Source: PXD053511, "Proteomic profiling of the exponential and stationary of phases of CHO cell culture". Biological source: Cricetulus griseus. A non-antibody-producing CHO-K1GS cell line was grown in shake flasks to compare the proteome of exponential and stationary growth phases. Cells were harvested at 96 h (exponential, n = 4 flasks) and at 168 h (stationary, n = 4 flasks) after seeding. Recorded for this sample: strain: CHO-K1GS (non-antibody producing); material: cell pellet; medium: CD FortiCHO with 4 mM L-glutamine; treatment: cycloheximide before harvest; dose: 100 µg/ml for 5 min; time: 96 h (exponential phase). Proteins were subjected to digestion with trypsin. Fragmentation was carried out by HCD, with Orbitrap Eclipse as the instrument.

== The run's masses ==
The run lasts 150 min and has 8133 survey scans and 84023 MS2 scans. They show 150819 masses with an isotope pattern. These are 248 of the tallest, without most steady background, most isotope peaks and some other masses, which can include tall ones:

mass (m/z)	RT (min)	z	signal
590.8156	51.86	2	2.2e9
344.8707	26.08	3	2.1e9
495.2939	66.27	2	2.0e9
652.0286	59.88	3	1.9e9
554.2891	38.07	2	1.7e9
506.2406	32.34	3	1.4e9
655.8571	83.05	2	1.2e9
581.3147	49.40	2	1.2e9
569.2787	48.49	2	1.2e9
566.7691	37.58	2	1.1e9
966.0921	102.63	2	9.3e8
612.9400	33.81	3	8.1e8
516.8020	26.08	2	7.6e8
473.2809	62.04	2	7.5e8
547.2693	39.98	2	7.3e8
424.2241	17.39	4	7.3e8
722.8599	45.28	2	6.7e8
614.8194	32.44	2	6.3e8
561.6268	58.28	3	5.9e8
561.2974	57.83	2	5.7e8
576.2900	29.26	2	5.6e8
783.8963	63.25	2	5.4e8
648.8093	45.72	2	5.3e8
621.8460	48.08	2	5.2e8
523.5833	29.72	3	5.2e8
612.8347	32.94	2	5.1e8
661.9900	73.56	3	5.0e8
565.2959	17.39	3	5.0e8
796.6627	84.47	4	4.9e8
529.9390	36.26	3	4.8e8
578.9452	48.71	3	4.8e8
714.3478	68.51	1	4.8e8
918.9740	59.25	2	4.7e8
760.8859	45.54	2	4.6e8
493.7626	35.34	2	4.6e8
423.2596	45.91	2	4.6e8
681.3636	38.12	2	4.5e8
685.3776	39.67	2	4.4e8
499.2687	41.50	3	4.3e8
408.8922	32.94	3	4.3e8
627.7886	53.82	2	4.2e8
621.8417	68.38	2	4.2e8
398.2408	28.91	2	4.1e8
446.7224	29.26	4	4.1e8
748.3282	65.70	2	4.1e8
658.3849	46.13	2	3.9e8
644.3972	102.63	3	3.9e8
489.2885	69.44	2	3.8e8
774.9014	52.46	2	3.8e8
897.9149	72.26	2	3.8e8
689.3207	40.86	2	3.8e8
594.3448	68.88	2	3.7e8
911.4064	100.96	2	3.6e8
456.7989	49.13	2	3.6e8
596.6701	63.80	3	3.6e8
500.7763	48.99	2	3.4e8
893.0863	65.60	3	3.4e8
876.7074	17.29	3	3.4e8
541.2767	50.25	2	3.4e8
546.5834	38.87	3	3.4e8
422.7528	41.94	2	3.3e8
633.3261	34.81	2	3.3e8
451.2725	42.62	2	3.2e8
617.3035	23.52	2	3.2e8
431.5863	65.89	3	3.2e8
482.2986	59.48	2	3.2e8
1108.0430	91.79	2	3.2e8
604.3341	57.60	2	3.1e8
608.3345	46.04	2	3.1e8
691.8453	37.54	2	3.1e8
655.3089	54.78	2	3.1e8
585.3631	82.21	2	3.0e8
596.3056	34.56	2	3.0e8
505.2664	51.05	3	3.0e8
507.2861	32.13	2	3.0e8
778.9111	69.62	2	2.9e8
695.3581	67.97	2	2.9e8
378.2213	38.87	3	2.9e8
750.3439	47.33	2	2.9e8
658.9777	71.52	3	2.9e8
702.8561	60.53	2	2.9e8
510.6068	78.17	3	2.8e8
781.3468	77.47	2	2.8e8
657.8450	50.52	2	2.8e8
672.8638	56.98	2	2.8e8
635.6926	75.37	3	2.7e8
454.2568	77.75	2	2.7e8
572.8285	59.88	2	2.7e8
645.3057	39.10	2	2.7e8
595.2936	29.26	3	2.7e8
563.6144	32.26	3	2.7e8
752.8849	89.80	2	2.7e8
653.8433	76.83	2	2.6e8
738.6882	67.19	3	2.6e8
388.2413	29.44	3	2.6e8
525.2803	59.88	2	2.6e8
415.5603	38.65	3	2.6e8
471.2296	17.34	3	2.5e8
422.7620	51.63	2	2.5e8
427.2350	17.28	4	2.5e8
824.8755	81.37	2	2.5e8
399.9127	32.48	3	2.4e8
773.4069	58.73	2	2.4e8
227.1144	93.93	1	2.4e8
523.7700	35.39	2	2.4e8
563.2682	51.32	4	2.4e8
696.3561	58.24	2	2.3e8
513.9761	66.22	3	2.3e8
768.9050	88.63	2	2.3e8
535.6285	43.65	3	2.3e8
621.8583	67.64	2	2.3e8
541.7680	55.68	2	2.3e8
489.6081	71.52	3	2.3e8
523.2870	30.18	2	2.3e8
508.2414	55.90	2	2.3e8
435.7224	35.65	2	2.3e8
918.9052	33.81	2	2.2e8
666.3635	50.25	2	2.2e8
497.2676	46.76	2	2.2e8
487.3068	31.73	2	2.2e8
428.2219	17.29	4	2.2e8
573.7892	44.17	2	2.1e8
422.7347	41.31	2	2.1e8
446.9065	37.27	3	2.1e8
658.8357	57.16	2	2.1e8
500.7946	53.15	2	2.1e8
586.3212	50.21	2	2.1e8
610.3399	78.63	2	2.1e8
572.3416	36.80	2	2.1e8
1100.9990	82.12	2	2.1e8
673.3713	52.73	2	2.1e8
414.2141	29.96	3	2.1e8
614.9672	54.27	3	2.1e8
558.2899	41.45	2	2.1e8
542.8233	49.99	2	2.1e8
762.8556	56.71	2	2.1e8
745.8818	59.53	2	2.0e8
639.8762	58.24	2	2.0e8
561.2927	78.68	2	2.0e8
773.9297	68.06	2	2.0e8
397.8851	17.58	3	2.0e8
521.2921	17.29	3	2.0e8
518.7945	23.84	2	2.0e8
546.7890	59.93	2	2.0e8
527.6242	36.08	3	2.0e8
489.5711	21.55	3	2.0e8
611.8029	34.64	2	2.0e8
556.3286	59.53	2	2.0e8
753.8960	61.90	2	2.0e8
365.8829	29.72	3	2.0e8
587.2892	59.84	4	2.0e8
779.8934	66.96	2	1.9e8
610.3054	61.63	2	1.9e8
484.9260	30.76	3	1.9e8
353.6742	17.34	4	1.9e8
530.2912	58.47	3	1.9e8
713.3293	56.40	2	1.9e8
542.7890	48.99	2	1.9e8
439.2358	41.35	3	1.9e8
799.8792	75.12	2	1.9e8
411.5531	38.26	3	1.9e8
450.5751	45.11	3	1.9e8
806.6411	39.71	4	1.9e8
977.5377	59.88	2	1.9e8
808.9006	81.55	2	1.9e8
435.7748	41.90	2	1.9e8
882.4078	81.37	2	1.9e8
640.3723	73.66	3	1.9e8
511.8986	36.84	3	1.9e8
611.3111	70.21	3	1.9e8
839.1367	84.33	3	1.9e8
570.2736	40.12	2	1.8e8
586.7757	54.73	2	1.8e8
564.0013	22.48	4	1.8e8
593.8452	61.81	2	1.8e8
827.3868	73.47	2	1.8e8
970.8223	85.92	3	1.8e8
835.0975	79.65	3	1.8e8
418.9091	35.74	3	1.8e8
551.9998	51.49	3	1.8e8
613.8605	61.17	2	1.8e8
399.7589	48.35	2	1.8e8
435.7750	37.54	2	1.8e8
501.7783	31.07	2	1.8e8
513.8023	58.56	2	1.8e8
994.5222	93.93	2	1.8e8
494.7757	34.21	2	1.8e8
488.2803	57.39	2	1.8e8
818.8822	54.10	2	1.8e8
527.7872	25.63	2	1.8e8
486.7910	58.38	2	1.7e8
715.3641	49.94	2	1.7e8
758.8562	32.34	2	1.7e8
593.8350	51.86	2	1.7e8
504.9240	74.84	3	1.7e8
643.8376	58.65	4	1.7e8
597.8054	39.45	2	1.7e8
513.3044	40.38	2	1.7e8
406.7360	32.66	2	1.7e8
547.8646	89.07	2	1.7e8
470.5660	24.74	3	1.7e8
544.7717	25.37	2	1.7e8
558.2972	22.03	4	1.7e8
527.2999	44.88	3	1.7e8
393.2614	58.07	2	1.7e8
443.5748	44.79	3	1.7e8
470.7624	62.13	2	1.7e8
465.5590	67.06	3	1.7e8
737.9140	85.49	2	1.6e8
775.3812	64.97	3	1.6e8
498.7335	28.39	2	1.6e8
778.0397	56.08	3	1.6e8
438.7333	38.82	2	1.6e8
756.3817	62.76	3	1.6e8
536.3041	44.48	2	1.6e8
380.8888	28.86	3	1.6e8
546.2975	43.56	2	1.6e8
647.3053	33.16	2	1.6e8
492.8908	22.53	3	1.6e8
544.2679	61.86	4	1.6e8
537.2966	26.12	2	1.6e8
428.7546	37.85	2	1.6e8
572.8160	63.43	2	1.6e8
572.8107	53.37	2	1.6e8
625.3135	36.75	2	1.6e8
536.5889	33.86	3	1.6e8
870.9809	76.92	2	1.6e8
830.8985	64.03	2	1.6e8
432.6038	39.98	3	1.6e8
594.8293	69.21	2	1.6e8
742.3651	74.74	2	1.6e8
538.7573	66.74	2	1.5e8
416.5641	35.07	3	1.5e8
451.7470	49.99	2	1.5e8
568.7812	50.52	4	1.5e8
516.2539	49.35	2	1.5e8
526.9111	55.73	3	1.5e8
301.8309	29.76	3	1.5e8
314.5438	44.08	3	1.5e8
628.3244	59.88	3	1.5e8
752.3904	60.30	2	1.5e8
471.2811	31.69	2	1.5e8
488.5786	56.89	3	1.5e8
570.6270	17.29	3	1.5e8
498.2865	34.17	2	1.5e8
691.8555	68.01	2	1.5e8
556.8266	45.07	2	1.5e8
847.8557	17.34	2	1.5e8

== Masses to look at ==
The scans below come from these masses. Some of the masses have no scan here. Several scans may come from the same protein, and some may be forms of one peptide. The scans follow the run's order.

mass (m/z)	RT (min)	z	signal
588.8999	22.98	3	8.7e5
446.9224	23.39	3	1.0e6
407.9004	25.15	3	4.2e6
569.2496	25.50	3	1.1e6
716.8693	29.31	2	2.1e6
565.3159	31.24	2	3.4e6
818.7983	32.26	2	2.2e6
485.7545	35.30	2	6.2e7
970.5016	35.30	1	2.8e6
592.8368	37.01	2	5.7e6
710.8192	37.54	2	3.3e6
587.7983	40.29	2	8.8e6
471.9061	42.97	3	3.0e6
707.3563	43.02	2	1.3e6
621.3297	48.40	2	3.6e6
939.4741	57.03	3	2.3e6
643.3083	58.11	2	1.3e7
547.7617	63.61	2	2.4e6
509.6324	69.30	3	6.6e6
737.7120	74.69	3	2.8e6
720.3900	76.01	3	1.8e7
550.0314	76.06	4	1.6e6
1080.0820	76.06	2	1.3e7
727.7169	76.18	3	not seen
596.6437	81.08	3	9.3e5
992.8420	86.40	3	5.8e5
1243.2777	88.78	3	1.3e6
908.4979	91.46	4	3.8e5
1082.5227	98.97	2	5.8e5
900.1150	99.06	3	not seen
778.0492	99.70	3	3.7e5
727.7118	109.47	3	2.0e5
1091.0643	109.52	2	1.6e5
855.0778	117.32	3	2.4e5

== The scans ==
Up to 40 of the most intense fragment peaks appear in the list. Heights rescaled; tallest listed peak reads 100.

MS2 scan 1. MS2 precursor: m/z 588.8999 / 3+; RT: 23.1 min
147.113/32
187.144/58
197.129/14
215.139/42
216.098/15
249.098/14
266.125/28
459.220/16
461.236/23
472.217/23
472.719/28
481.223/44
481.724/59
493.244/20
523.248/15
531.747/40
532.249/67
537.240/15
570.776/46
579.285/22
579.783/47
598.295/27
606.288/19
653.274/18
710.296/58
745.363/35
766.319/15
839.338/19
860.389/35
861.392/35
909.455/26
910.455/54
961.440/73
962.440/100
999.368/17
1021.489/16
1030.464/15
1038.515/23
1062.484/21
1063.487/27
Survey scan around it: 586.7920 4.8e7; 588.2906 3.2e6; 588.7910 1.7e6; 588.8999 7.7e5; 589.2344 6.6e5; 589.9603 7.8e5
Assignments:
y1 +K	147.113
y5	493.244
y6 +C(cam)	653.274
y7 +G	710.296
y8 +E	839.338
y9 +C(cam)	999.368
b4	459.220
b5 +F	606.288
b6 +C(cam)	766.319
Proposed peptide: KSQDFC(cam)C(cam)EGC(cam)GSAMK
Confidence: very strong
From: Ubiquitin-conjugating enzyme E2 J1 (Ube2j1, A0A8C2LYV4)

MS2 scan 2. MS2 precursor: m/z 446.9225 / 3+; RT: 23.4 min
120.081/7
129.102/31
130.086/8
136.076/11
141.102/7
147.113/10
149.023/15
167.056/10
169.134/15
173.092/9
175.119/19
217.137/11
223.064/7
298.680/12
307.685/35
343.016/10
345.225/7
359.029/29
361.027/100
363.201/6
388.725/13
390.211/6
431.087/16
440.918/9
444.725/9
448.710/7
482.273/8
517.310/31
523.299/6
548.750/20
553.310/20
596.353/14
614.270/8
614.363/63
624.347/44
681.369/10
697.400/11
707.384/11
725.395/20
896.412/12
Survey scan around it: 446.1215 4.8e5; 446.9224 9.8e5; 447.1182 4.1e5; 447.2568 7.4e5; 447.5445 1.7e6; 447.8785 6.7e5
Assignments:
y1 +R	175.119
y3 +AV	345.225
y5 +AT	517.310
y6 +P	614.363
y6²⁺	307.685
b4	482.273
b5 +A	553.310
b6 +A	624.347
b7 +T	725.395
b7²⁺	363.201
y6-H2O	596.353
y6-H2O²⁺	298.680
y7-H2O	697.400
b2-NH3²⁺	120.081
b7-H2O	707.384
prec-H2O³⁺	440.918
int AT	173.092
Proposed peptide: VRPEAATPATAVR
Confidence: very strong
From: LOW QUALITY PROTEIN: junction-mediating and -regulatory protein isoform X2 (Jmy, A0A9J7JGZ9)

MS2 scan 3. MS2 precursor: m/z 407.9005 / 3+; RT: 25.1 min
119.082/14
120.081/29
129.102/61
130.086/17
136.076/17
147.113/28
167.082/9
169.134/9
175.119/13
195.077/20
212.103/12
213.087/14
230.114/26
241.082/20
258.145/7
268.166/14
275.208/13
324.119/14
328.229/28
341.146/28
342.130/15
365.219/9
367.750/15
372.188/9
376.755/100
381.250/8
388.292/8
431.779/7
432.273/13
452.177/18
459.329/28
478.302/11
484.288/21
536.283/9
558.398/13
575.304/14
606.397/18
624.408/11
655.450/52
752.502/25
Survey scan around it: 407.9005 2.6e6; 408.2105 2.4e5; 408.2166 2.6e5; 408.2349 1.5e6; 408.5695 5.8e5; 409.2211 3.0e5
Assignments: no ion series assigned
Proposed peptide: no confident match

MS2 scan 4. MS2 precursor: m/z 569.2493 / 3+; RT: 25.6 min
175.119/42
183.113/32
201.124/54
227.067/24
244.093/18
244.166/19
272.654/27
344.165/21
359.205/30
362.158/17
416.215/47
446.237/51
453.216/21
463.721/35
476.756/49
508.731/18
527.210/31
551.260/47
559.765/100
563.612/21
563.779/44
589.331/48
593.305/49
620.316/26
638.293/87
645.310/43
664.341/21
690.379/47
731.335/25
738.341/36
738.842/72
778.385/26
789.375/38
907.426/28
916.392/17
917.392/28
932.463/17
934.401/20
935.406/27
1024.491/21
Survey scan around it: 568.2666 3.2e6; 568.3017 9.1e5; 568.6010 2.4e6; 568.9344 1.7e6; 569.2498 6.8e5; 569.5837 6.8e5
Assignments:
y4	416.215
y8	789.375
y9²⁺ +H	463.721
y11²⁺ +SL	563.779
y12²⁺ +Y	645.310
y14²⁺ +GD	731.335
b2-H2O	227.067
Proposed peptide: EDGDYSLHSSAQPGDK
Confidence: strong
From: 2-oxoadipate dehydrogenase complex component E1 (Dhtkd1, A0A8C2M9M1)

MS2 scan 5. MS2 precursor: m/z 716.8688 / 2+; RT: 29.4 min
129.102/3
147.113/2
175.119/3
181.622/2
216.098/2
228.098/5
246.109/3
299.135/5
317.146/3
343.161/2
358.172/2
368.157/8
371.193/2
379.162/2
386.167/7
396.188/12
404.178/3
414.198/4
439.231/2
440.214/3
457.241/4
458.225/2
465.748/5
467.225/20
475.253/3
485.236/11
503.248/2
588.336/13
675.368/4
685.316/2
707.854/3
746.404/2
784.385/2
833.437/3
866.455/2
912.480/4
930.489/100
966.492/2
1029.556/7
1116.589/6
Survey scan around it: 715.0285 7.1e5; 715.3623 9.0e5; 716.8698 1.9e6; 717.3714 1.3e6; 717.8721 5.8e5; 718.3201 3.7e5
Assignments:
y1 +K	147.113
y6	588.336
y7 +S	675.368
y8 +A	746.404
y9 +S	833.437
y10 +P	930.489
y10²⁺	465.748
y11 +V	1029.556
y12 +S	1116.589
b3 +SGT	246.109
b4 +A	317.146
b5 +S	404.178
b6 +V	503.248
y1-H2O	129.102
y10-H2O	912.480
b3-H2O	228.098
b4-H2O	299.135
b5-H2O	386.167
b6-H2O	485.236
a6	475.253
int PSAS	343.161
int SVPS	371.193
int PSASP	440.214
Proposed peptide: SGTASVPSASPGTSVK
Confidence: very strong
From: Dynein light intermediate chain (A0A8C2N2Z5)

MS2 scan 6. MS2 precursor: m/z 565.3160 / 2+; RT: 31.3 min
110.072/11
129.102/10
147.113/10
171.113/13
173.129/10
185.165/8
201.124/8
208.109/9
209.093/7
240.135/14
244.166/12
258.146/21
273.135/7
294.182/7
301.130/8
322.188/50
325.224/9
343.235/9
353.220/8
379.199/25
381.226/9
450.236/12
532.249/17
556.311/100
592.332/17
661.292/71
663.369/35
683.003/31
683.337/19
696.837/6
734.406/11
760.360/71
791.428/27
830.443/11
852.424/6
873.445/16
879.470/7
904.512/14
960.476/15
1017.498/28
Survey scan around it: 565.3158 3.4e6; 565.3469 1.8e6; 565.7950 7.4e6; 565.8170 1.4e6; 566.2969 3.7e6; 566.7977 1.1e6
Assignments:
y1 +K	147.113
y6	592.332
y7 +A	663.369
y8 +A	734.406
y9 +G	791.428
y10 +L	904.512
y1-H2O	129.102
b2-H2O	208.109
b2-NH3	209.093
b4-NH3	379.199
b5-NH3	450.236
b10-H2O	852.424
prec-H2O²⁺	556.311
Proposed peptide: QPLGAASGTSLK
Confidence: very strong
From: Nuclear receptor coactivator 5 (Ncoa5, G3H8U6)
Probably co-isolated: LGSLVENNER (2+), giving b2 171.113, b3 258.146, y4 532.249, y5 661.292, y6 760.360, y7 873.445, y8 960.476, y9 1017.498

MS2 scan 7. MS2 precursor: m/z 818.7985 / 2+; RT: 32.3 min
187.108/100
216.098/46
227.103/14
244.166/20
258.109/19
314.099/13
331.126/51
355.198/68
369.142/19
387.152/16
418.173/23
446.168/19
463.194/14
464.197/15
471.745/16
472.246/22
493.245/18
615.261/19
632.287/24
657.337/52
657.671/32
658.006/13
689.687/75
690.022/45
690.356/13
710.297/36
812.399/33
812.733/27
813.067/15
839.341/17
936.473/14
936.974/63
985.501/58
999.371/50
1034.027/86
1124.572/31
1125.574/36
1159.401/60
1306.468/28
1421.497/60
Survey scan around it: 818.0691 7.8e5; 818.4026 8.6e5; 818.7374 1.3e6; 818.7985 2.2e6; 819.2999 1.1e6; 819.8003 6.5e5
Compared with scan 1, the neutral mass is about 128.10 Da lighter. Recurring here: scan 1's y5, y7, y8 and y9. Shifted by that mass: scan 1's b4 to 331.126 (b3 here).
Assignments:
y5	493.245
y7 +GC(cam)	710.297
y8 +E	839.341
y9 +C(cam)	999.371
y10 +C(cam)	1159.401
y11 +F	1306.468
y12 +D	1421.497
b2 +SQ	216.098
b3 +D	331.126
b3-NH3	314.099
Proposed peptide: SQDFC(cam)C(cam)EGC(cam)GSAMK
Confidence: very strong
From: Ubiquitin-conjugating enzyme E2 J1 (Ube2j1, A0A8C2LYV4)

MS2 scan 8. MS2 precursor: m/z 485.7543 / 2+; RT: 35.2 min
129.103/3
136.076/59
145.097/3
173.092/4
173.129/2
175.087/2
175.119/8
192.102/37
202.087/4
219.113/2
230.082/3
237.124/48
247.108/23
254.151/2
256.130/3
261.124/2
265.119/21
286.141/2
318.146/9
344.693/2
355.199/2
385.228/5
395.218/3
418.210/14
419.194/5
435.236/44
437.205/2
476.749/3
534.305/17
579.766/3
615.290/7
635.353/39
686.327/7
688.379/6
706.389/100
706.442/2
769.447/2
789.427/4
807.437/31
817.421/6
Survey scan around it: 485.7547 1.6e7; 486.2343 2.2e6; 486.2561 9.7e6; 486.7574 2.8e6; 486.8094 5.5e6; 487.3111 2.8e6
Assignments:
y1 +R	175.119
y3 +PY	435.236
y4 +V	534.305
y5 +T	635.353
y6 +A	706.389
y7 +T	807.437
b2 +YT	265.119
b4 +AT	437.205
y3-NH3	418.210
y6-H2O	688.379
y6-H2O²⁺	344.693
y7-H2O	789.427
y7-H2O²⁺	395.218
b2-H2O	247.108
b3-H2O	318.146
b4-H2O	419.194
a2	237.124
prec-H2O²⁺	476.749
int TA-CO	145.097
int TA	173.092
int PY	261.124
Y immonium	136.076
Proposed peptide: YTATVPYR
Confidence: very strong
From: 7-dehydrocholesterol reductase (Dhcr7, A0A9J7JLT9)

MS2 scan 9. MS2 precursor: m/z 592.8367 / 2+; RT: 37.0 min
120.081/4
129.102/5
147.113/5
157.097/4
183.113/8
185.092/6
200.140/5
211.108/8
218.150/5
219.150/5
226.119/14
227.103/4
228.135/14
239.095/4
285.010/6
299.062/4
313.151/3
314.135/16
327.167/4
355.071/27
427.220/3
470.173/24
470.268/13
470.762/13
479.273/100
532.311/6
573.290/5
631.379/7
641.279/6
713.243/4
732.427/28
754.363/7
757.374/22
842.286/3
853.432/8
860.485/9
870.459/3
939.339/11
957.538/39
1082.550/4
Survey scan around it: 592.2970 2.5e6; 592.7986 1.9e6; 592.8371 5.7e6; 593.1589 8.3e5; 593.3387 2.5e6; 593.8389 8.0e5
Assignments:
y1 +K	147.113
y2 +A	218.150
y5 +NSI	532.311
y6 +V	631.379
y7 +T	732.427
y8 +Q	860.485
y9 +P	957.538
y9²⁺	479.273
b2 +LN	228.135
y1-H2O	129.102
y9-H2O²⁺	470.268
y9-NH3²⁺	470.762
b2-NH3	211.108
a2	200.140
int PQ	226.119
int PQT	327.167
Proposed peptide: LNPQTVNSIAK
Confidence: very strong
From: Sorcin (SRI, P05044)

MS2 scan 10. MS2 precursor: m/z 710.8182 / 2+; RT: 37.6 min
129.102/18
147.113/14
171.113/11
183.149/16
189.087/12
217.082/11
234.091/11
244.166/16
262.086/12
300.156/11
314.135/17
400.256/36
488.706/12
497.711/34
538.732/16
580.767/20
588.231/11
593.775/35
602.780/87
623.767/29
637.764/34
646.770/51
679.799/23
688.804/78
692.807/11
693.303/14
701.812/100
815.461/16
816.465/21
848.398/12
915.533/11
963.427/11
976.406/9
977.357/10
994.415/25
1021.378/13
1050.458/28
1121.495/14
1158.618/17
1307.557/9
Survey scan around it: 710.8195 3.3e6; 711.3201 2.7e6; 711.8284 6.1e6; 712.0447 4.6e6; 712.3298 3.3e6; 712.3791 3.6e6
Assignments:
y1 +K	147.113
y12	1307.557
y1-H2O	129.102
a2	183.149
prec-H2O²⁺	701.812
Proposed peptide: LPQM(ox)ETEGADEGK
Confidence: weak
From: Ubiquitin protein ligase E3 component n-recognin 4 (Ubr4, A0A8C2QKZ6), if the peptide is right

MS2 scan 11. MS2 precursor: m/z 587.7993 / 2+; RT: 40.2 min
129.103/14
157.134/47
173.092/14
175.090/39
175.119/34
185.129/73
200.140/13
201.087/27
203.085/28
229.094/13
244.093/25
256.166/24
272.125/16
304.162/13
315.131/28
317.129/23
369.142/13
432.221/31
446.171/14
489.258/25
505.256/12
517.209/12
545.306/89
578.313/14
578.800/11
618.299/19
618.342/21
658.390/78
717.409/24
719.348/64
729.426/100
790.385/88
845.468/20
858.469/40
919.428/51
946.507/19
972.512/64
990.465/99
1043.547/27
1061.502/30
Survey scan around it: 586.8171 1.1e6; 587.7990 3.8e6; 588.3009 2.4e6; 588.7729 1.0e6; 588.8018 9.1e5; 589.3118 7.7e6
Assignments:
y1 +R	175.119
y2 +E	304.162
y3 +Q	432.221
y4 +L	545.306
y5 +I	658.390
y6 +A	729.426
y7 +E	858.469
y8 +N	972.512
y9 +A	1043.547
b2 +MA	203.085
b3 +N	317.129
b4 +E	446.171
b5 +A	517.209
a2	175.090
prec-H2O²⁺	578.800
int AI-CO	157.134
int EA-CO	173.092
int AI	185.129
int EA	201.087
int NE	244.093
int ANE	315.131
Proposed peptide: MANEAILQER
Confidence: very strong
From: Nuclear receptor coactivator 5 (Ncoa5, G3H8U6)

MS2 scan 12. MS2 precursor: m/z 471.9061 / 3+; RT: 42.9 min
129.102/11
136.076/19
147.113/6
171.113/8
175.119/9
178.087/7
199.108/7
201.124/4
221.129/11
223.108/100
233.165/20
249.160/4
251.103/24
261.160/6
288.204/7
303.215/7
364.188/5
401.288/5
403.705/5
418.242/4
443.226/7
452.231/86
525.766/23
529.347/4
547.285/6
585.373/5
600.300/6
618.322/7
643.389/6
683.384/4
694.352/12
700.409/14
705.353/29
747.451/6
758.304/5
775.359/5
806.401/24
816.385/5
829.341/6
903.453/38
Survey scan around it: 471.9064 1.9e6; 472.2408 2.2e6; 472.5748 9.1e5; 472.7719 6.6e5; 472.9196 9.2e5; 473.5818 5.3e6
Assignments:
y1 +K	147.113
y2 +R	303.215
y3 +D	418.242
y4 +E	547.285
y5 +A	618.322
y6 +S	705.353
y7 +T	806.401
y7²⁺	403.705
y8 +P	903.453
y8²⁺	452.231
y9²⁺ +F	525.766
b2 +SY	251.103
b3 +L	364.188
y1-H2O	129.102
y8-H2O²⁺	443.226
a2	223.108
int PT-CO	171.113
int PT	199.108
int LF-CO	233.165
int LF	261.160
Y immonium	136.076
Proposed peptide: SYLFPTSAEDRK
Confidence: very strong
From: 7-dehydrocholesterol reductase (Dhcr7, A0A9J7JLT9)
Probably co-isolated: IKEDNIGNQLLR (3+), giving y1 175.119, y2 288.204, y3 401.288, y4 529.347, b5 600.300, y5 643.389, y6 700.409

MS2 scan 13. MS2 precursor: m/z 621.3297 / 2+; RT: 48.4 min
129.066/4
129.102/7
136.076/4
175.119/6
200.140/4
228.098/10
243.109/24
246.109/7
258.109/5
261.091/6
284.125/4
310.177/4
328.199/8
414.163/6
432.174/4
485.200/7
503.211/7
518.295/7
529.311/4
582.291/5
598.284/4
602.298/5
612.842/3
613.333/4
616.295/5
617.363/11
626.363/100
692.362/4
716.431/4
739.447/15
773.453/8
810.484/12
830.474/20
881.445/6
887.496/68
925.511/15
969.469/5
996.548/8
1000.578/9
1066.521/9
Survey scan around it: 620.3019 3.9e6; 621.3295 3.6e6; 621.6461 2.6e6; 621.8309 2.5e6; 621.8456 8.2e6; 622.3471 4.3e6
Assignments:
y1 +R	175.119
y5	529.311
y6 +P	626.363
y7 +L	739.447
y8 +A	810.484
y9 +D	925.511
y10 +A	996.548
b3 +SSA	246.109
b5 +AD	432.174
b6 +A	503.211
b7 +L	616.295
b3-H2O	228.098
b5-H2O	414.163
b6-H2O	485.200
b7-H2O	598.284
int AAD	258.109
Proposed peptide: SSAADALPGPISR
Confidence: very strong
From: Nuclear receptor coactivator 5 (Ncoa5, G3H8U6)
Probably co-isolated: AGNLGGGVVTIER (2+), giving b2 129.066, b3 243.109, y4 518.295, y5 617.363, y6 716.431, y7 773.453, y8 830.474, y9 887.496, y10 1000.578

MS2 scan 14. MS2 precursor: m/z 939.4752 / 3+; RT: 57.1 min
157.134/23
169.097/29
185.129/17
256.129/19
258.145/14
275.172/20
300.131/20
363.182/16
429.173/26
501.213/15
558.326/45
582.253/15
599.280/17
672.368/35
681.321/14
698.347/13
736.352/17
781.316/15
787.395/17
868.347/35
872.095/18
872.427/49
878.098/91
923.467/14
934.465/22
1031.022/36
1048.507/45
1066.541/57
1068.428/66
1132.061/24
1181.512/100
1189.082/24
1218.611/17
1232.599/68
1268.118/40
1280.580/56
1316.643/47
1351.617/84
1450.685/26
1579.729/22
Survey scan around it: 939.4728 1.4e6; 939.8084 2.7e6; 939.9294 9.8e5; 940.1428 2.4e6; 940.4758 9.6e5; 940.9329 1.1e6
Assignments:
y2 +QK	275.172
y5 +PSV	558.326
y6 +N	672.368
y7 +D	787.395
y8 +F	934.465
y9 +N	1048.507
y11 +GI	1218.611
y19²⁺	1031.022
y20²⁺ +A	1066.541
y21²⁺ +M	1132.061
y22²⁺ +N	1189.082
y23²⁺ +S	1232.599
y24²⁺ +A	1268.118
y25²⁺ +P	1316.643
y25³⁺	878.098
b2 +LA	185.129
y2-NH3	258.145
a2	157.134
int AP	169.097
int PAS	256.129
int PASNM	501.213
Proposed peptide: LAPASNMASQRPVSSTGINFDNPSVQK
Confidence: very strong
From: Nuclear receptor coactivator 5 (Ncoa5, G3H8U6)
Probably co-isolated: NGQEVAVLEASSSEDMGR (2+), giving b3 300.131, y3 363.182, b4 429.173, b6 599.280, b7 698.347, y7 781.316, y8 868.347, y10 1068.428, y11 1181.512, y12 1280.580, y13 1351.617, y14 1450.685, y15 1579.729

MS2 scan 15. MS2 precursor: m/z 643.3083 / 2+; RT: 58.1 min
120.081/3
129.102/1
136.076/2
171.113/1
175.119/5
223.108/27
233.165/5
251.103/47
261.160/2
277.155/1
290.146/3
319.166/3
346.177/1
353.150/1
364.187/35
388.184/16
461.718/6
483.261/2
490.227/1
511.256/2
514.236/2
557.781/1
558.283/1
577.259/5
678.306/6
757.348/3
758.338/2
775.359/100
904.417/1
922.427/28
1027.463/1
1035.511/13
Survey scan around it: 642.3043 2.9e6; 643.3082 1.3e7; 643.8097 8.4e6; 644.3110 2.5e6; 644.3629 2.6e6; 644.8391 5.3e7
Relative to scan 12, this peptide measures about 128.09 Da lighter. The peaks in common include scan 12's b2 and b3. Moved by the same mass: that scan's y2 to 175.119 (y1 here), y3 to 290.146 (y2 here), y5 to 490.227 (y4 here), y6 to 577.259 (y5 here), y7 to 678.306 (y6 here).
Assignments:
y1 +R	175.119
y2 +D	290.146
y4 +AE	490.227
y5 +S	577.259
y6 +T	678.306
y7 +P	775.359
y7²⁺	388.184
y8 +F	922.427
y8²⁺	461.718
y9 +L	1035.511
b2 +SY	251.103
b3 +L	364.187
b4 +F	511.256
y7-H2O	757.348
y7-NH3	758.338
y8-H2O	904.417
b3-H2O	346.177
a2	223.108
a4	483.261
int LF-CO	233.165
int LF	261.160
int YL	277.155
F immonium	120.081
Y immonium	136.076
Proposed peptide: SYLFPTSAEDR
Confidence: very strong
From: 7-dehydrocholesterol reductase (Dhcr7, A0A9J7JLT9)

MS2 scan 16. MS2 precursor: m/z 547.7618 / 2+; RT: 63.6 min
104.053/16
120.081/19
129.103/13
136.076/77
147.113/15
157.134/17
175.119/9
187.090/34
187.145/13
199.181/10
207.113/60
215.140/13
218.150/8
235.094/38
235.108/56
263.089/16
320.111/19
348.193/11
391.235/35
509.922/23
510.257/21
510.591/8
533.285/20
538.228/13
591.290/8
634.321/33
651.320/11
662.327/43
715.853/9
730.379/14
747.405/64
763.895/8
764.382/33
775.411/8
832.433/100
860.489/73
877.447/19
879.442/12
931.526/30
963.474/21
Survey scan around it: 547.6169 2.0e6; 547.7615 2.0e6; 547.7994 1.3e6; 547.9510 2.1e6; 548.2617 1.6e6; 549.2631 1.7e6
Assignments:
y1 +R	175.119
y4 +FNP	533.285
y5 +E	662.327
y6 +I	775.411
y7 +G	832.433
y8 +M	963.474
b2 +MM	263.089
b3 +G	320.111
a2	235.094
M immonium	104.053
F immonium	120.081
Proposed peptide: MMGIEFNPR
Confidence: very strong
From: 7-dehydrocholesterol reductase (Dhcr7, A0A9J7JLT9)

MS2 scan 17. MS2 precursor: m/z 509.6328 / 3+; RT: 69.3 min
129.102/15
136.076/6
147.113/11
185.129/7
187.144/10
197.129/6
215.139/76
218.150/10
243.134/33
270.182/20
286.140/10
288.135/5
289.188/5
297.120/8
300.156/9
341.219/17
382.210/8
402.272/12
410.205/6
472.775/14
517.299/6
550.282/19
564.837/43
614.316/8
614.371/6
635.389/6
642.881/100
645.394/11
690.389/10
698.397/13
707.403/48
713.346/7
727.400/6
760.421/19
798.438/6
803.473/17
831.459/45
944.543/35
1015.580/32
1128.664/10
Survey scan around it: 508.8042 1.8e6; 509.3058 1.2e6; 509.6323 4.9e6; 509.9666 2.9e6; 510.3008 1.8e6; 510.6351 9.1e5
Assignments:
y1 +K	147.113
y2 +A	218.150
y3 +A	289.188
y4 +L	402.272
y5 +D	517.299
y6 +K	645.394
y7 +D	760.421
y8 +A	831.459
y9 +L	944.543
y9²⁺	472.775
y10 +A	1015.580
y11 +L	1128.664
y11²⁺	564.837
y12²⁺ +V	614.371
y13²⁺ +G	642.881
y14²⁺ +E	707.403
b2 +LE	243.134
b3 +G	300.156
y1-H2O	129.102
y14-H2O²⁺	698.397
a2	215.139
int LA	185.129
int GVL	270.182
int EGV	286.140
int GVLA	341.219
Proposed peptide: LEGVLALADKDLAAK
Confidence: moderate

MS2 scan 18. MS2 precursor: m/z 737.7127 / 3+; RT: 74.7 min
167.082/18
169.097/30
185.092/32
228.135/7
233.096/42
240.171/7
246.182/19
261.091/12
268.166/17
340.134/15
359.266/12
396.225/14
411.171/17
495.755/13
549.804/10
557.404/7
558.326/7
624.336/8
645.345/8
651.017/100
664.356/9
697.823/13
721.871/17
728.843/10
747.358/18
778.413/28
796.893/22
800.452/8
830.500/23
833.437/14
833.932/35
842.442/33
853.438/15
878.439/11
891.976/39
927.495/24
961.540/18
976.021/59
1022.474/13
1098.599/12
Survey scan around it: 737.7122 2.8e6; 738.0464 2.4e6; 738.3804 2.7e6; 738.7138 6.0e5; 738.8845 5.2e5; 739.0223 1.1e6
Assignments:
y2 +VK	246.182
y3 +I	359.266
y5 +VV	557.404
y8 +GTD	830.500
y9 +M	961.540
y10 +H	1098.599
y10²⁺	549.804
y12²⁺ +TQ	664.356
y13²⁺ +D	721.871
y14²⁺ +L	778.413
y15²⁺ +Q	842.442
y16²⁺ +V	891.976
y17²⁺ +A	927.495
y18²⁺ +P	976.021
y18³⁺	651.017
b2 +EM	261.091
y15-H2O²⁺	833.437
y15-NH3²⁺	833.932
b3-H2O	340.134
b4-H2O	411.171
a2	233.096
int PA	169.097
int VQ	228.135
int PAV	268.166
int PAVQ	396.225
int PAVQLD	624.336
Proposed peptide: EMPAVQLDTQHMGTDVVIVK
Confidence: very strong
From: SPRY domain-containing protein 7 (Spryd7, G3HTD4)

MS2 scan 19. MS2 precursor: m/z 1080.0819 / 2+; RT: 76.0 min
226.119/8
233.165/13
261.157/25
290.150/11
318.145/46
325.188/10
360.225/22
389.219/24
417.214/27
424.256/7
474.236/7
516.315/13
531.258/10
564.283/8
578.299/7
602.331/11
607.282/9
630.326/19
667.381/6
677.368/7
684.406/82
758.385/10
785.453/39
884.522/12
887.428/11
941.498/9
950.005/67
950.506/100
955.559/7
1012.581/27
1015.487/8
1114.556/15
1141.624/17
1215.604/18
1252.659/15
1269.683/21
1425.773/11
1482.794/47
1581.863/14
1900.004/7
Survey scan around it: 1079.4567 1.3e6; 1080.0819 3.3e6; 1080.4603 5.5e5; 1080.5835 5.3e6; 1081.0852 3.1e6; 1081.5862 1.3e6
Assignments:
y3 +VNK	360.225
y5 +GV	516.315
y7 +PA	684.406
y8 +T	785.453
y9 +V	884.522
y10 +A	955.559
y11 +G	1012.581
y12 +E	1141.624
y13 +Q	1269.683
y15 +GV	1425.773
y16 +G	1482.794
y17 +V	1581.863
y20²⁺ +PGY	950.005
b2 +FL	261.157
b5 +PGY	578.299
b6 +V	677.368
y7-NH3	667.381
y13-NH3	1252.659
y20-NH3²⁺	941.498
a2	233.165
int PAG	226.119
int PGY	318.145
int PAGV	325.188
int PGYV	417.214
int PAGVV	424.256
int PGYVG	474.236
int PGYVGG	531.258
y20²⁺ isotope	950.506
Proposed peptide: FLPGYVGGVQEGAVTPAGVVNK
Confidence: very strong
From: 7-dehydrocholesterol reductase (Dhcr7, A0A9J7JLT9)

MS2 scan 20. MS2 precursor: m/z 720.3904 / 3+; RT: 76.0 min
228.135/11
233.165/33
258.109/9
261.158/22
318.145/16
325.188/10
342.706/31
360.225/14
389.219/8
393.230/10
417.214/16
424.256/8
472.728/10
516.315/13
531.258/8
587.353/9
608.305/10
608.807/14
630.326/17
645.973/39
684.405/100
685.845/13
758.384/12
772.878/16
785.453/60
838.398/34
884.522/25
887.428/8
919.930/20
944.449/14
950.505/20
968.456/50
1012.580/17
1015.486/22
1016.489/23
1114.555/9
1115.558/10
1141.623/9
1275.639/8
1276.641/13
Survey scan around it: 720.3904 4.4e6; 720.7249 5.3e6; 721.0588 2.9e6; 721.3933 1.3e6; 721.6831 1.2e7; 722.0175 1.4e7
The same neutral mass as scan 19, at another charge and at about the same time. Shared peaks include that scan's b2, y3, y5, y7, y8, y9, y11 and y12.
Assignments:
y3 +VNK	360.225
y5 +GV	516.315
y6 +A	587.353
y7 +P	684.405
y7²⁺	342.706
y8 +T	785.453
y8²⁺	393.230
y9 +V	884.522
y11 +GA	1012.580
y12 +E	1141.623
b2 +FL	261.158
b13	1275.639
a2	233.165
int VQ	228.135
int QE	258.109
int PGY	318.145
int PAGV	325.188
int PGYV	417.214
int PAGVV	424.256
int PGYVGG	531.258
b13 isotope	1276.641
Proposed peptide: FLPGYVGGVQEGAVTPAGVVNK
Confidence: strong
From: 7-dehydrocholesterol reductase (Dhcr7, A0A9J7JLT9)

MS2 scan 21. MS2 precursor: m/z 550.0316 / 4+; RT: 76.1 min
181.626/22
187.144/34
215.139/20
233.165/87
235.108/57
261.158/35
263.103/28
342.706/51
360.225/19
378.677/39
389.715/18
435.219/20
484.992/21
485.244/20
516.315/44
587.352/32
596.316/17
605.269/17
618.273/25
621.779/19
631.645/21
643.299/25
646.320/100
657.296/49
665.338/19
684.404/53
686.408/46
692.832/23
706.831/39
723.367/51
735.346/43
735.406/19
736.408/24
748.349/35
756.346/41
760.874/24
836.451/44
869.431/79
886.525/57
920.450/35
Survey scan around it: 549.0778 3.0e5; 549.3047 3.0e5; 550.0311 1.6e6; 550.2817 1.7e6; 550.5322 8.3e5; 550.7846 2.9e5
Assignments:
y3 +VNK	360.225
y5 +GV	516.315
y6 +A	587.352
y7 +P	684.404
y7²⁺	342.706
y16²⁺	760.874
y19²⁺ +GYV	920.450
y20⁴⁺ +P	484.992
b2 +FL	261.158
a2	233.165
y20⁴⁺ isotope	485.244
Proposed peptide: FLPGYVGGVQEGAVTPAGVVNK with a calcium ion in place of two protons (+37.947 Da); the site is not settled
Confidence: weak
From: 7-dehydrocholesterol reductase (Dhcr7, A0A9J7JLT9), if the peptide is right

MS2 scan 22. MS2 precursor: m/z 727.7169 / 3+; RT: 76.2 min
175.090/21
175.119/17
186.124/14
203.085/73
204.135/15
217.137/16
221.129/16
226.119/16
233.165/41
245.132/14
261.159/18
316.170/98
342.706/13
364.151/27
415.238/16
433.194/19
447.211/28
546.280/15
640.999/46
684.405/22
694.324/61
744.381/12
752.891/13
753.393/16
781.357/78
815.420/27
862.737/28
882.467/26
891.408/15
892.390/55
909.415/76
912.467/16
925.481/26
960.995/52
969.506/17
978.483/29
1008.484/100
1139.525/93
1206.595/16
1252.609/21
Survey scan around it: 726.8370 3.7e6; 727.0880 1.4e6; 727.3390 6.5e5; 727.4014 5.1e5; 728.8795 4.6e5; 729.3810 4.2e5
Assignments:
y7	684.405
y7²⁺	342.706
y16²⁺	752.891
y19²⁺ +GYV	912.467
y20²⁺ +P	960.995
y20³⁺	640.999
b2 +FL	261.159
b4 +PG	415.238
y16-NH3²⁺	744.381
a2	233.165
y16²⁺ isotope	753.393
Proposed peptide: FLPGYVGGVQEGAVTPAGVVNK and a sodium ion in place of a proton (+21.982 Da), position not fixed by the fragments
Confidence: weak
From: 7-dehydrocholesterol reductase (Dhcr7, A0A9J7JLT9), if the peptide is right

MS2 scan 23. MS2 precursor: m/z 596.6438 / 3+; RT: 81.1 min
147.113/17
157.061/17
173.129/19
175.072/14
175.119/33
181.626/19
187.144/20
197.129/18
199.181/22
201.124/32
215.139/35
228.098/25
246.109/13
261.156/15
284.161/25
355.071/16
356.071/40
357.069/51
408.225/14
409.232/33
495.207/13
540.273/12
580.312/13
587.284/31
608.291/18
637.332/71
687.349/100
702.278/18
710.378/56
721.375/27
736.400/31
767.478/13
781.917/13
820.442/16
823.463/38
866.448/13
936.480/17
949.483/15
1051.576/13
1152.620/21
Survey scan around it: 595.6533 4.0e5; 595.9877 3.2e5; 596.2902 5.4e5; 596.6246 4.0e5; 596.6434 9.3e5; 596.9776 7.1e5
Assignments:
y1 +R	175.119
y3 +PH	409.232
y4 +M	540.273
y6 +IG	710.378
y7 +I	823.463
y9 +DI	1051.576
y10 +T	1152.620
b2 +SS	175.072
b3 +A	246.109
b2-H2O	157.061
b3-H2O	228.098
Proposed peptide: SSAYGGITDIIIGMPHR
Confidence: very strong
From: 2-oxoadipate dehydrogenase complex component E1 (Dhtkd1, A0A8C2M9M1)

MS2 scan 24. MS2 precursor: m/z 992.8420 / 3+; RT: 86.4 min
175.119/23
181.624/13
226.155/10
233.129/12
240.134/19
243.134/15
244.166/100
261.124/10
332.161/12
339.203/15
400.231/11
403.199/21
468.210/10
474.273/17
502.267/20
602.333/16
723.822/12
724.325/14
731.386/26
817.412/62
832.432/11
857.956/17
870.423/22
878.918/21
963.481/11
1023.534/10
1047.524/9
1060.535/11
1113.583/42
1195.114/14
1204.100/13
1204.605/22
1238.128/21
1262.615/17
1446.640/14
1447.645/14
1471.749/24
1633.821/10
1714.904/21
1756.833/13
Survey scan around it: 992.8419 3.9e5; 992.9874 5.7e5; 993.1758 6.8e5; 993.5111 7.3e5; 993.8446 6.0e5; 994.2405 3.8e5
Assignments:
y2 +PK	244.166
y11	1113.583
y17	1714.904
y17²⁺	857.956
y24²⁺	1238.128
b2 +YP	261.124
b3 +A	332.161
b4 +A	403.199
b5 +V	502.267
b10	1060.535
b12 +MA	1262.615
y2-H2O	226.155
a2	233.129
a5	474.273
int PAA	240.134
int PAAV	339.203
int PGTAFK	602.333
Proposed peptide: YPAAVSTLQEMAPGTAFKPVIGDSSVDPK
Confidence: strong
From: 2-oxoadipate dehydrogenase complex component E1 (Dhtkd1, A0A8C2M9M1)
Probably co-isolated: ELIPGSPEPC(cam)PGQQAPGPEPSQPVQELTSQTPSFPQR (4+), giving y1 175.119, b2 243.134, y3 400.231, y6 731.386, y7 832.432, y9 1047.524

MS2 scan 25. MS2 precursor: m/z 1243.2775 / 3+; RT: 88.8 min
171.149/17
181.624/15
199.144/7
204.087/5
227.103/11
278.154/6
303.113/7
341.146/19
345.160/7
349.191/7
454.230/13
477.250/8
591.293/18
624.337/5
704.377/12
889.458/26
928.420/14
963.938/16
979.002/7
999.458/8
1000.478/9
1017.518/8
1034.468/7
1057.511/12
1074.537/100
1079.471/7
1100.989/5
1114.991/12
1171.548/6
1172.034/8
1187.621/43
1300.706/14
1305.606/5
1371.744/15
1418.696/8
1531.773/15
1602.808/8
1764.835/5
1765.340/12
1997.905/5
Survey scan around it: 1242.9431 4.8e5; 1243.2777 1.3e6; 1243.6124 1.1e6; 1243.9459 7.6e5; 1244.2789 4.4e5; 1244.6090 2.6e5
Assignments: no ion series assigned
Proposed peptide: not identified
Part of the spectrum fits: VVPENLGLQEGTHELC(cam)YNAAC(cam)ALIGQGQLNQAMK (3+), giving b2 199.144, y2 278.154, y3 349.191, y4 477.250, y5 591.293, y6 704.377, y8 889.458, y9 1017.518, y10 1074.537, y11 1187.621, y12 1300.706, y13 1371.744, y14 1531.773, y15 1602.808

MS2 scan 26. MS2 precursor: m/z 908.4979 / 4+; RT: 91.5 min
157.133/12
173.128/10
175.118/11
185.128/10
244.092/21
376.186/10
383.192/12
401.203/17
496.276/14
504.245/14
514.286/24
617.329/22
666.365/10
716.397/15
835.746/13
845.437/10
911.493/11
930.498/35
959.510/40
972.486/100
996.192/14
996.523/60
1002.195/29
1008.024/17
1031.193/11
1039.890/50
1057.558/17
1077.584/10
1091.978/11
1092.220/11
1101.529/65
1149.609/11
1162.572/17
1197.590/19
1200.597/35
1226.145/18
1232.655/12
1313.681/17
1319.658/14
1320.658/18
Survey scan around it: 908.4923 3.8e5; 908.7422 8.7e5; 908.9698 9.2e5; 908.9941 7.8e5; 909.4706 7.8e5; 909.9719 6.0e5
Assignments:
y1 +R	175.118
y19²⁺	1008.024
y20²⁺ +V	1057.558
y23²⁺ +SHL	1226.145
y26³⁺ +PAL	911.493
y27³⁺ +G	930.498
y28³⁺ +S	959.510
y29³⁺ +Q	1002.195
y30³⁺ +I	1039.890
y31³⁺ +L	1077.584
y33³⁺ +DT	1149.609
b2 +AL	185.128
b4 +DT	401.203
b5 +L	514.286
b4-H2O	383.192
b5-H2O	496.276
a2	157.133
Proposed peptide: ALDTLIQSGPALSHLVSQTAAQVGRPQAPIGSYQR
Confidence: strong
From: Nuclear receptor coactivator 5 (Ncoa5, G3H8U6)

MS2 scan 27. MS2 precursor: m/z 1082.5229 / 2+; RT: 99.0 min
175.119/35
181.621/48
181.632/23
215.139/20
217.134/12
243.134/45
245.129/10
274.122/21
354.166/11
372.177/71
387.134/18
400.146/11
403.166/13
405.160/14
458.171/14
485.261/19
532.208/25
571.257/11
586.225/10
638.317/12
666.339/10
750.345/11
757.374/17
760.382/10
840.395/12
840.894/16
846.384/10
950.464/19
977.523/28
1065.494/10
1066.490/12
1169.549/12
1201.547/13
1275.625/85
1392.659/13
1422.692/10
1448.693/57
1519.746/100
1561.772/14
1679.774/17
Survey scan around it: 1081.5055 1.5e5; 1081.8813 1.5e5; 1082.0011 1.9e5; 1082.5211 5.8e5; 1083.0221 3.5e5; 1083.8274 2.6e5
Assignments:
y6	750.345
y8 +SL	950.464
y9 +D	1065.494
y11 +PL	1275.625
y11²⁺	638.317
y12 +F	1422.692
y13 +P	1519.746
y13²⁺	760.382
y14 +C(cam)	1679.774
y14²⁺	840.395
b2 +IE	243.134
b3 +E	372.177
b4 +L	485.261
b3-H2O	354.166
a2	215.139
int PF-CO	217.134
int PF	245.129
int LC(cam)	274.122
int ELC(cam)	403.166
int C(cam)PF	405.160
int EELC(cam)	532.208
y14²⁺ isotope	840.894
y9 isotope	1066.490
Proposed peptide: IEELC(cam)PFPLDSLQQEMSK
Confidence: very strong
From: 2-oxoadipate dehydrogenase complex component E1 (Dhtkd1, A0A8C2M9M1)
Probably co-isolated: DSQSWIGGNNEPLTGFTWR (2+), giving y1 175.119, y5 666.339, y8 977.523, y13 1448.693, y14 1561.772

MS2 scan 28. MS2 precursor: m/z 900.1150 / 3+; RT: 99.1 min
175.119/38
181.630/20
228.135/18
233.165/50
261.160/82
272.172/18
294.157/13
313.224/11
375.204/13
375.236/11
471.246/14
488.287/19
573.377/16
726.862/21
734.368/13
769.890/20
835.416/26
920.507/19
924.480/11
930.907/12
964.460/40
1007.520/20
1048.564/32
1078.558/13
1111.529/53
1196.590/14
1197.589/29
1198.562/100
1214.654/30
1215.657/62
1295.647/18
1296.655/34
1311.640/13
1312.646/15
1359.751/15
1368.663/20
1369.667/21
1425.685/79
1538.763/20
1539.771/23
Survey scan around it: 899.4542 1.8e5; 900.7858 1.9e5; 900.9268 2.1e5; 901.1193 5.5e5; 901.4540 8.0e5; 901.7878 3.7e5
Assignments:
y10	920.507
y11 +Q	1048.564
y27-NH3²⁺	1312.646
Proposed peptide: GTSPFMDALTAN(deam)GTATIQTSVTGVTAGK
Confidence: weak
Not ruled out: SPFRVGLYTGEISTTRALDEGDGTR (very weak)
From: Chromodomain Y-like protein (Cdyl, A0A8C2LD49), if the peptide is right

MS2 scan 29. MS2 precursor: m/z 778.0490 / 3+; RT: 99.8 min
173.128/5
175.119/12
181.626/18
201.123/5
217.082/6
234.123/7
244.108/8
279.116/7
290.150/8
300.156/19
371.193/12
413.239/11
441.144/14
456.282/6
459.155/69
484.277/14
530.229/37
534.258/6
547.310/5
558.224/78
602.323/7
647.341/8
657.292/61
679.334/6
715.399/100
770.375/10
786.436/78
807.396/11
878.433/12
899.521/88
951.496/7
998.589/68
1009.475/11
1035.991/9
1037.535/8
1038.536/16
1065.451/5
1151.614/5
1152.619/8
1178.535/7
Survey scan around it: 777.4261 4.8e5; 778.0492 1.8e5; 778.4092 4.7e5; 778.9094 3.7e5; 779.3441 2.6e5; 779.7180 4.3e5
Assignments:
y1 +R	175.119
y6	679.334
y7 +Q	807.396
y8 +A	878.433
y9 +M	1009.475
b2 +GW	244.108
Proposed peptide: GWETDGPPAVLSIMAQSTSTQR
Confidence: strong
From: Ubiquitin protein ligase E3 component n-recognin 4 (Ubr4, A0A8C2QKZ6)

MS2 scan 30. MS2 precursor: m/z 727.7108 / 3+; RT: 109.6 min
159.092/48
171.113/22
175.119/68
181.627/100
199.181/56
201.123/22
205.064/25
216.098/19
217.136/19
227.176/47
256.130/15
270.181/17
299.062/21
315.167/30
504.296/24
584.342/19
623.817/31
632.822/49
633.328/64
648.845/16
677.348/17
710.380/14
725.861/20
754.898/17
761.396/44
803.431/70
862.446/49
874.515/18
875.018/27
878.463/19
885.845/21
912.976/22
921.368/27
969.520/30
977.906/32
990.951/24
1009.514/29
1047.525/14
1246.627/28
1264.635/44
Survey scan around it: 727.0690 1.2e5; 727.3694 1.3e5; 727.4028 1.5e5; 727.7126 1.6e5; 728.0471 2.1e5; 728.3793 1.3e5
Assignments:
y1 +R	175.119
y4 +VMV	504.296
y6 +QE	761.396
y7 +T	862.446
y8 +F	1009.514
y11 +PGT	1264.635
y11²⁺	632.822
y12²⁺ +W	725.861
b2 +GL	171.113
b3 +V	270.181
b6 +SQV	584.342
y11-H2O	1246.627
y11-H2O²⁺	623.817
int SQ	216.098
int PGT	256.130
int VSQ	315.167
W immonium	159.092
y11²⁺ isotope	633.328
Proposed peptide: GLVSQVFWPGTFTQEVMVR
Confidence: very strong
From: Chromodomain Y-like protein (Cdyl, A0A8C2LD49)

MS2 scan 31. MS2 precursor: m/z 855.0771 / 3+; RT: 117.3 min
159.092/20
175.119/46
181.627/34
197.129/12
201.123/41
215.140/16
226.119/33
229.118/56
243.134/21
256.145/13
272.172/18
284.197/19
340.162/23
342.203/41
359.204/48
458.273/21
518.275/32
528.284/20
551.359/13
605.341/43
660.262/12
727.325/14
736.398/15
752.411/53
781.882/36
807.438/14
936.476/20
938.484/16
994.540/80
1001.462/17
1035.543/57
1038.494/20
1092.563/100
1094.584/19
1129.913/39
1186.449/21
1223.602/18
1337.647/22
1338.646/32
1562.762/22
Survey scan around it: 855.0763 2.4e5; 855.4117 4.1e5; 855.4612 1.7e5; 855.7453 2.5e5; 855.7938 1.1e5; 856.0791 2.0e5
Assignments:
y1 +R	175.119
y2 +P	272.172
y3 +S	359.204
y4 +V	458.273
y5 +F	605.341
y6 +F	752.411
y7 +W	938.484
y8 +P	1035.543
y8²⁺	518.275
y9 +G	1092.563
y10 +M	1223.602
y11 +N	1337.647
y13 +PQ	1562.762
y13²⁺	781.882
b2 +DI	229.118
b3 +I	342.203
b4 +W	528.284
b8	1001.462
a2	201.123
int PQ	226.119
int PQN	340.162
W immonium	159.092
y11 isotope	1338.646
Proposed peptide: DIIWSQEEPQNMGPWFFVSPR
Confidence: very strong
From: 2-oxoadipate dehydrogenase complex component E1 (Dhtkd1, A0A8C2M9M1)

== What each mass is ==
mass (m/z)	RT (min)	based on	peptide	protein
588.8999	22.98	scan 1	KSQDFC(cam)C(cam)EGC(cam)GSAMK	Ube2j1
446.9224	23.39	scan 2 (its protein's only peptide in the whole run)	VRPEAATPATAVR	Jmy (rests on one peptide)
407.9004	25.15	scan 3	unknown	-
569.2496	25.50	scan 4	EDGDYSLHSSAQPGDK	Dhtkd1
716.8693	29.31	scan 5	SGTASVPSASPGTSVK	Dynein light intermediate chain (A0A8C2N2Z5)
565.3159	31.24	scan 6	QPLGAASGTSLK	Ncoa5
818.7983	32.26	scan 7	SQDFC(cam)C(cam)EGC(cam)GSAMK	Ube2j1
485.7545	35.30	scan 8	YTATVPYR	Dhcr7
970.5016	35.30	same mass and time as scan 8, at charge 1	YTATVPYR	Dhcr7
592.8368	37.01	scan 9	LNPQTVNSIAK	SRI
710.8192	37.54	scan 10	LPQM(ox)ETEGADEGK (uncertain)	Ubr4, if the peptide is right
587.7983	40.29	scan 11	MANEAILQER	Ncoa5
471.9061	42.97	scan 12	SYLFPTSAEDRK	Dhcr7
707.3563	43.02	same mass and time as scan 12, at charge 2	SYLFPTSAEDRK	Dhcr7
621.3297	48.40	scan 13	SSAADALPGPISR	Ncoa5
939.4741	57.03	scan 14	LAPASNMASQRPVSSTGINFDNPSVQK	Ncoa5
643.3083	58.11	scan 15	SYLFPTSAEDR	Dhcr7
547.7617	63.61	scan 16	MMGIEFNPR	Dhcr7
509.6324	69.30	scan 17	LEGVLALADKDLAAK (uncertain)	-
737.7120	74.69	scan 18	EMPAVQLDTQHMGTDVVIVK	Spryd7
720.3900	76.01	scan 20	FLPGYVGGVQEGAVTPAGVVNK	Dhcr7
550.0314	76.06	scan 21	FLPGYVGGVQEGAVTPAGVVNK with a calcium ion in place of two protons (+37.947 Da); the site is not settled (only a guess)	Dhcr7, if the peptide is right
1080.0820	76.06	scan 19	FLPGYVGGVQEGAVTPAGVVNK	Dhcr7
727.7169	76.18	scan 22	FLPGYVGGVQEGAVTPAGVVNK and a sodium ion in place of a proton (+21.982 Da), position not fixed by the fragments (only a guess)	Dhcr7, if the peptide is right
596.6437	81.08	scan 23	SSAYGGITDIIIGMPHR	Dhtkd1
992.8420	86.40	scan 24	YPAAVSTLQEMAPGTAFKPVIGDSSVDPK	Dhtkd1
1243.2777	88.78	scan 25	unknown	-
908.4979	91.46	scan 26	ALDTLIQSGPALSHLVSQTAAQVGRPQAPIGSYQR	Ncoa5
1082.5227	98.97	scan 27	IEELC(cam)PFPLDSLQQEMSK	Dhtkd1
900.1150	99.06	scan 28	GTSPFMDALTAN(deam)GTATIQTSVTGVTAGK (uncertain)	Cdyl, if the peptide is right
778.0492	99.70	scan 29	GWETDGPPAVLSIMAQSTSTQR	Ubr4
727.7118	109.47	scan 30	GLVSQVFWPGTFTQEVMVR	Cdyl
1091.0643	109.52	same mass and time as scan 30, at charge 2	GLVSQVFWPGTFTQEVMVR	Cdyl
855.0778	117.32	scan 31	DIIWSQEEPQNMGPWFFVSPR	Dhtkd1

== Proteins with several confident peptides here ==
- Scans 1 and 7: 2 peptides of Ubiquitin-conjugating enzyme E2 J1 (Ube2j1, A0A8C2LYV4). These scans cover residues 143-157 of its 318 residues.
- Scans 4, 23, 24, 27 and 31: 5 peptides of 2-oxoadipate dehydrogenase complex component E1 (Dhtkd1, A0A8C2M9M1). These scans cover residues 208-224, 309-324, 772-800, 835-852 and 858-878 of its 920 residues.
- Scans 6, 11, 13, 14 and 26: 5 peptides of Nuclear receptor coactivator 5 (Ncoa5, G3H8U6). These scans cover residues 309-318, 370-394 and 510-571 of its 573 residues.
- Scans 8, 12, 15, 16, 19 and 20: 5 peptides of 7-dehydrocholesterol reductase (Dhcr7, A0A9J7JLT9). These scans cover residues 149-170, 227-238, 248-256 and 490-497 of its 503 residues. Scans 21 and 22 may belong here too.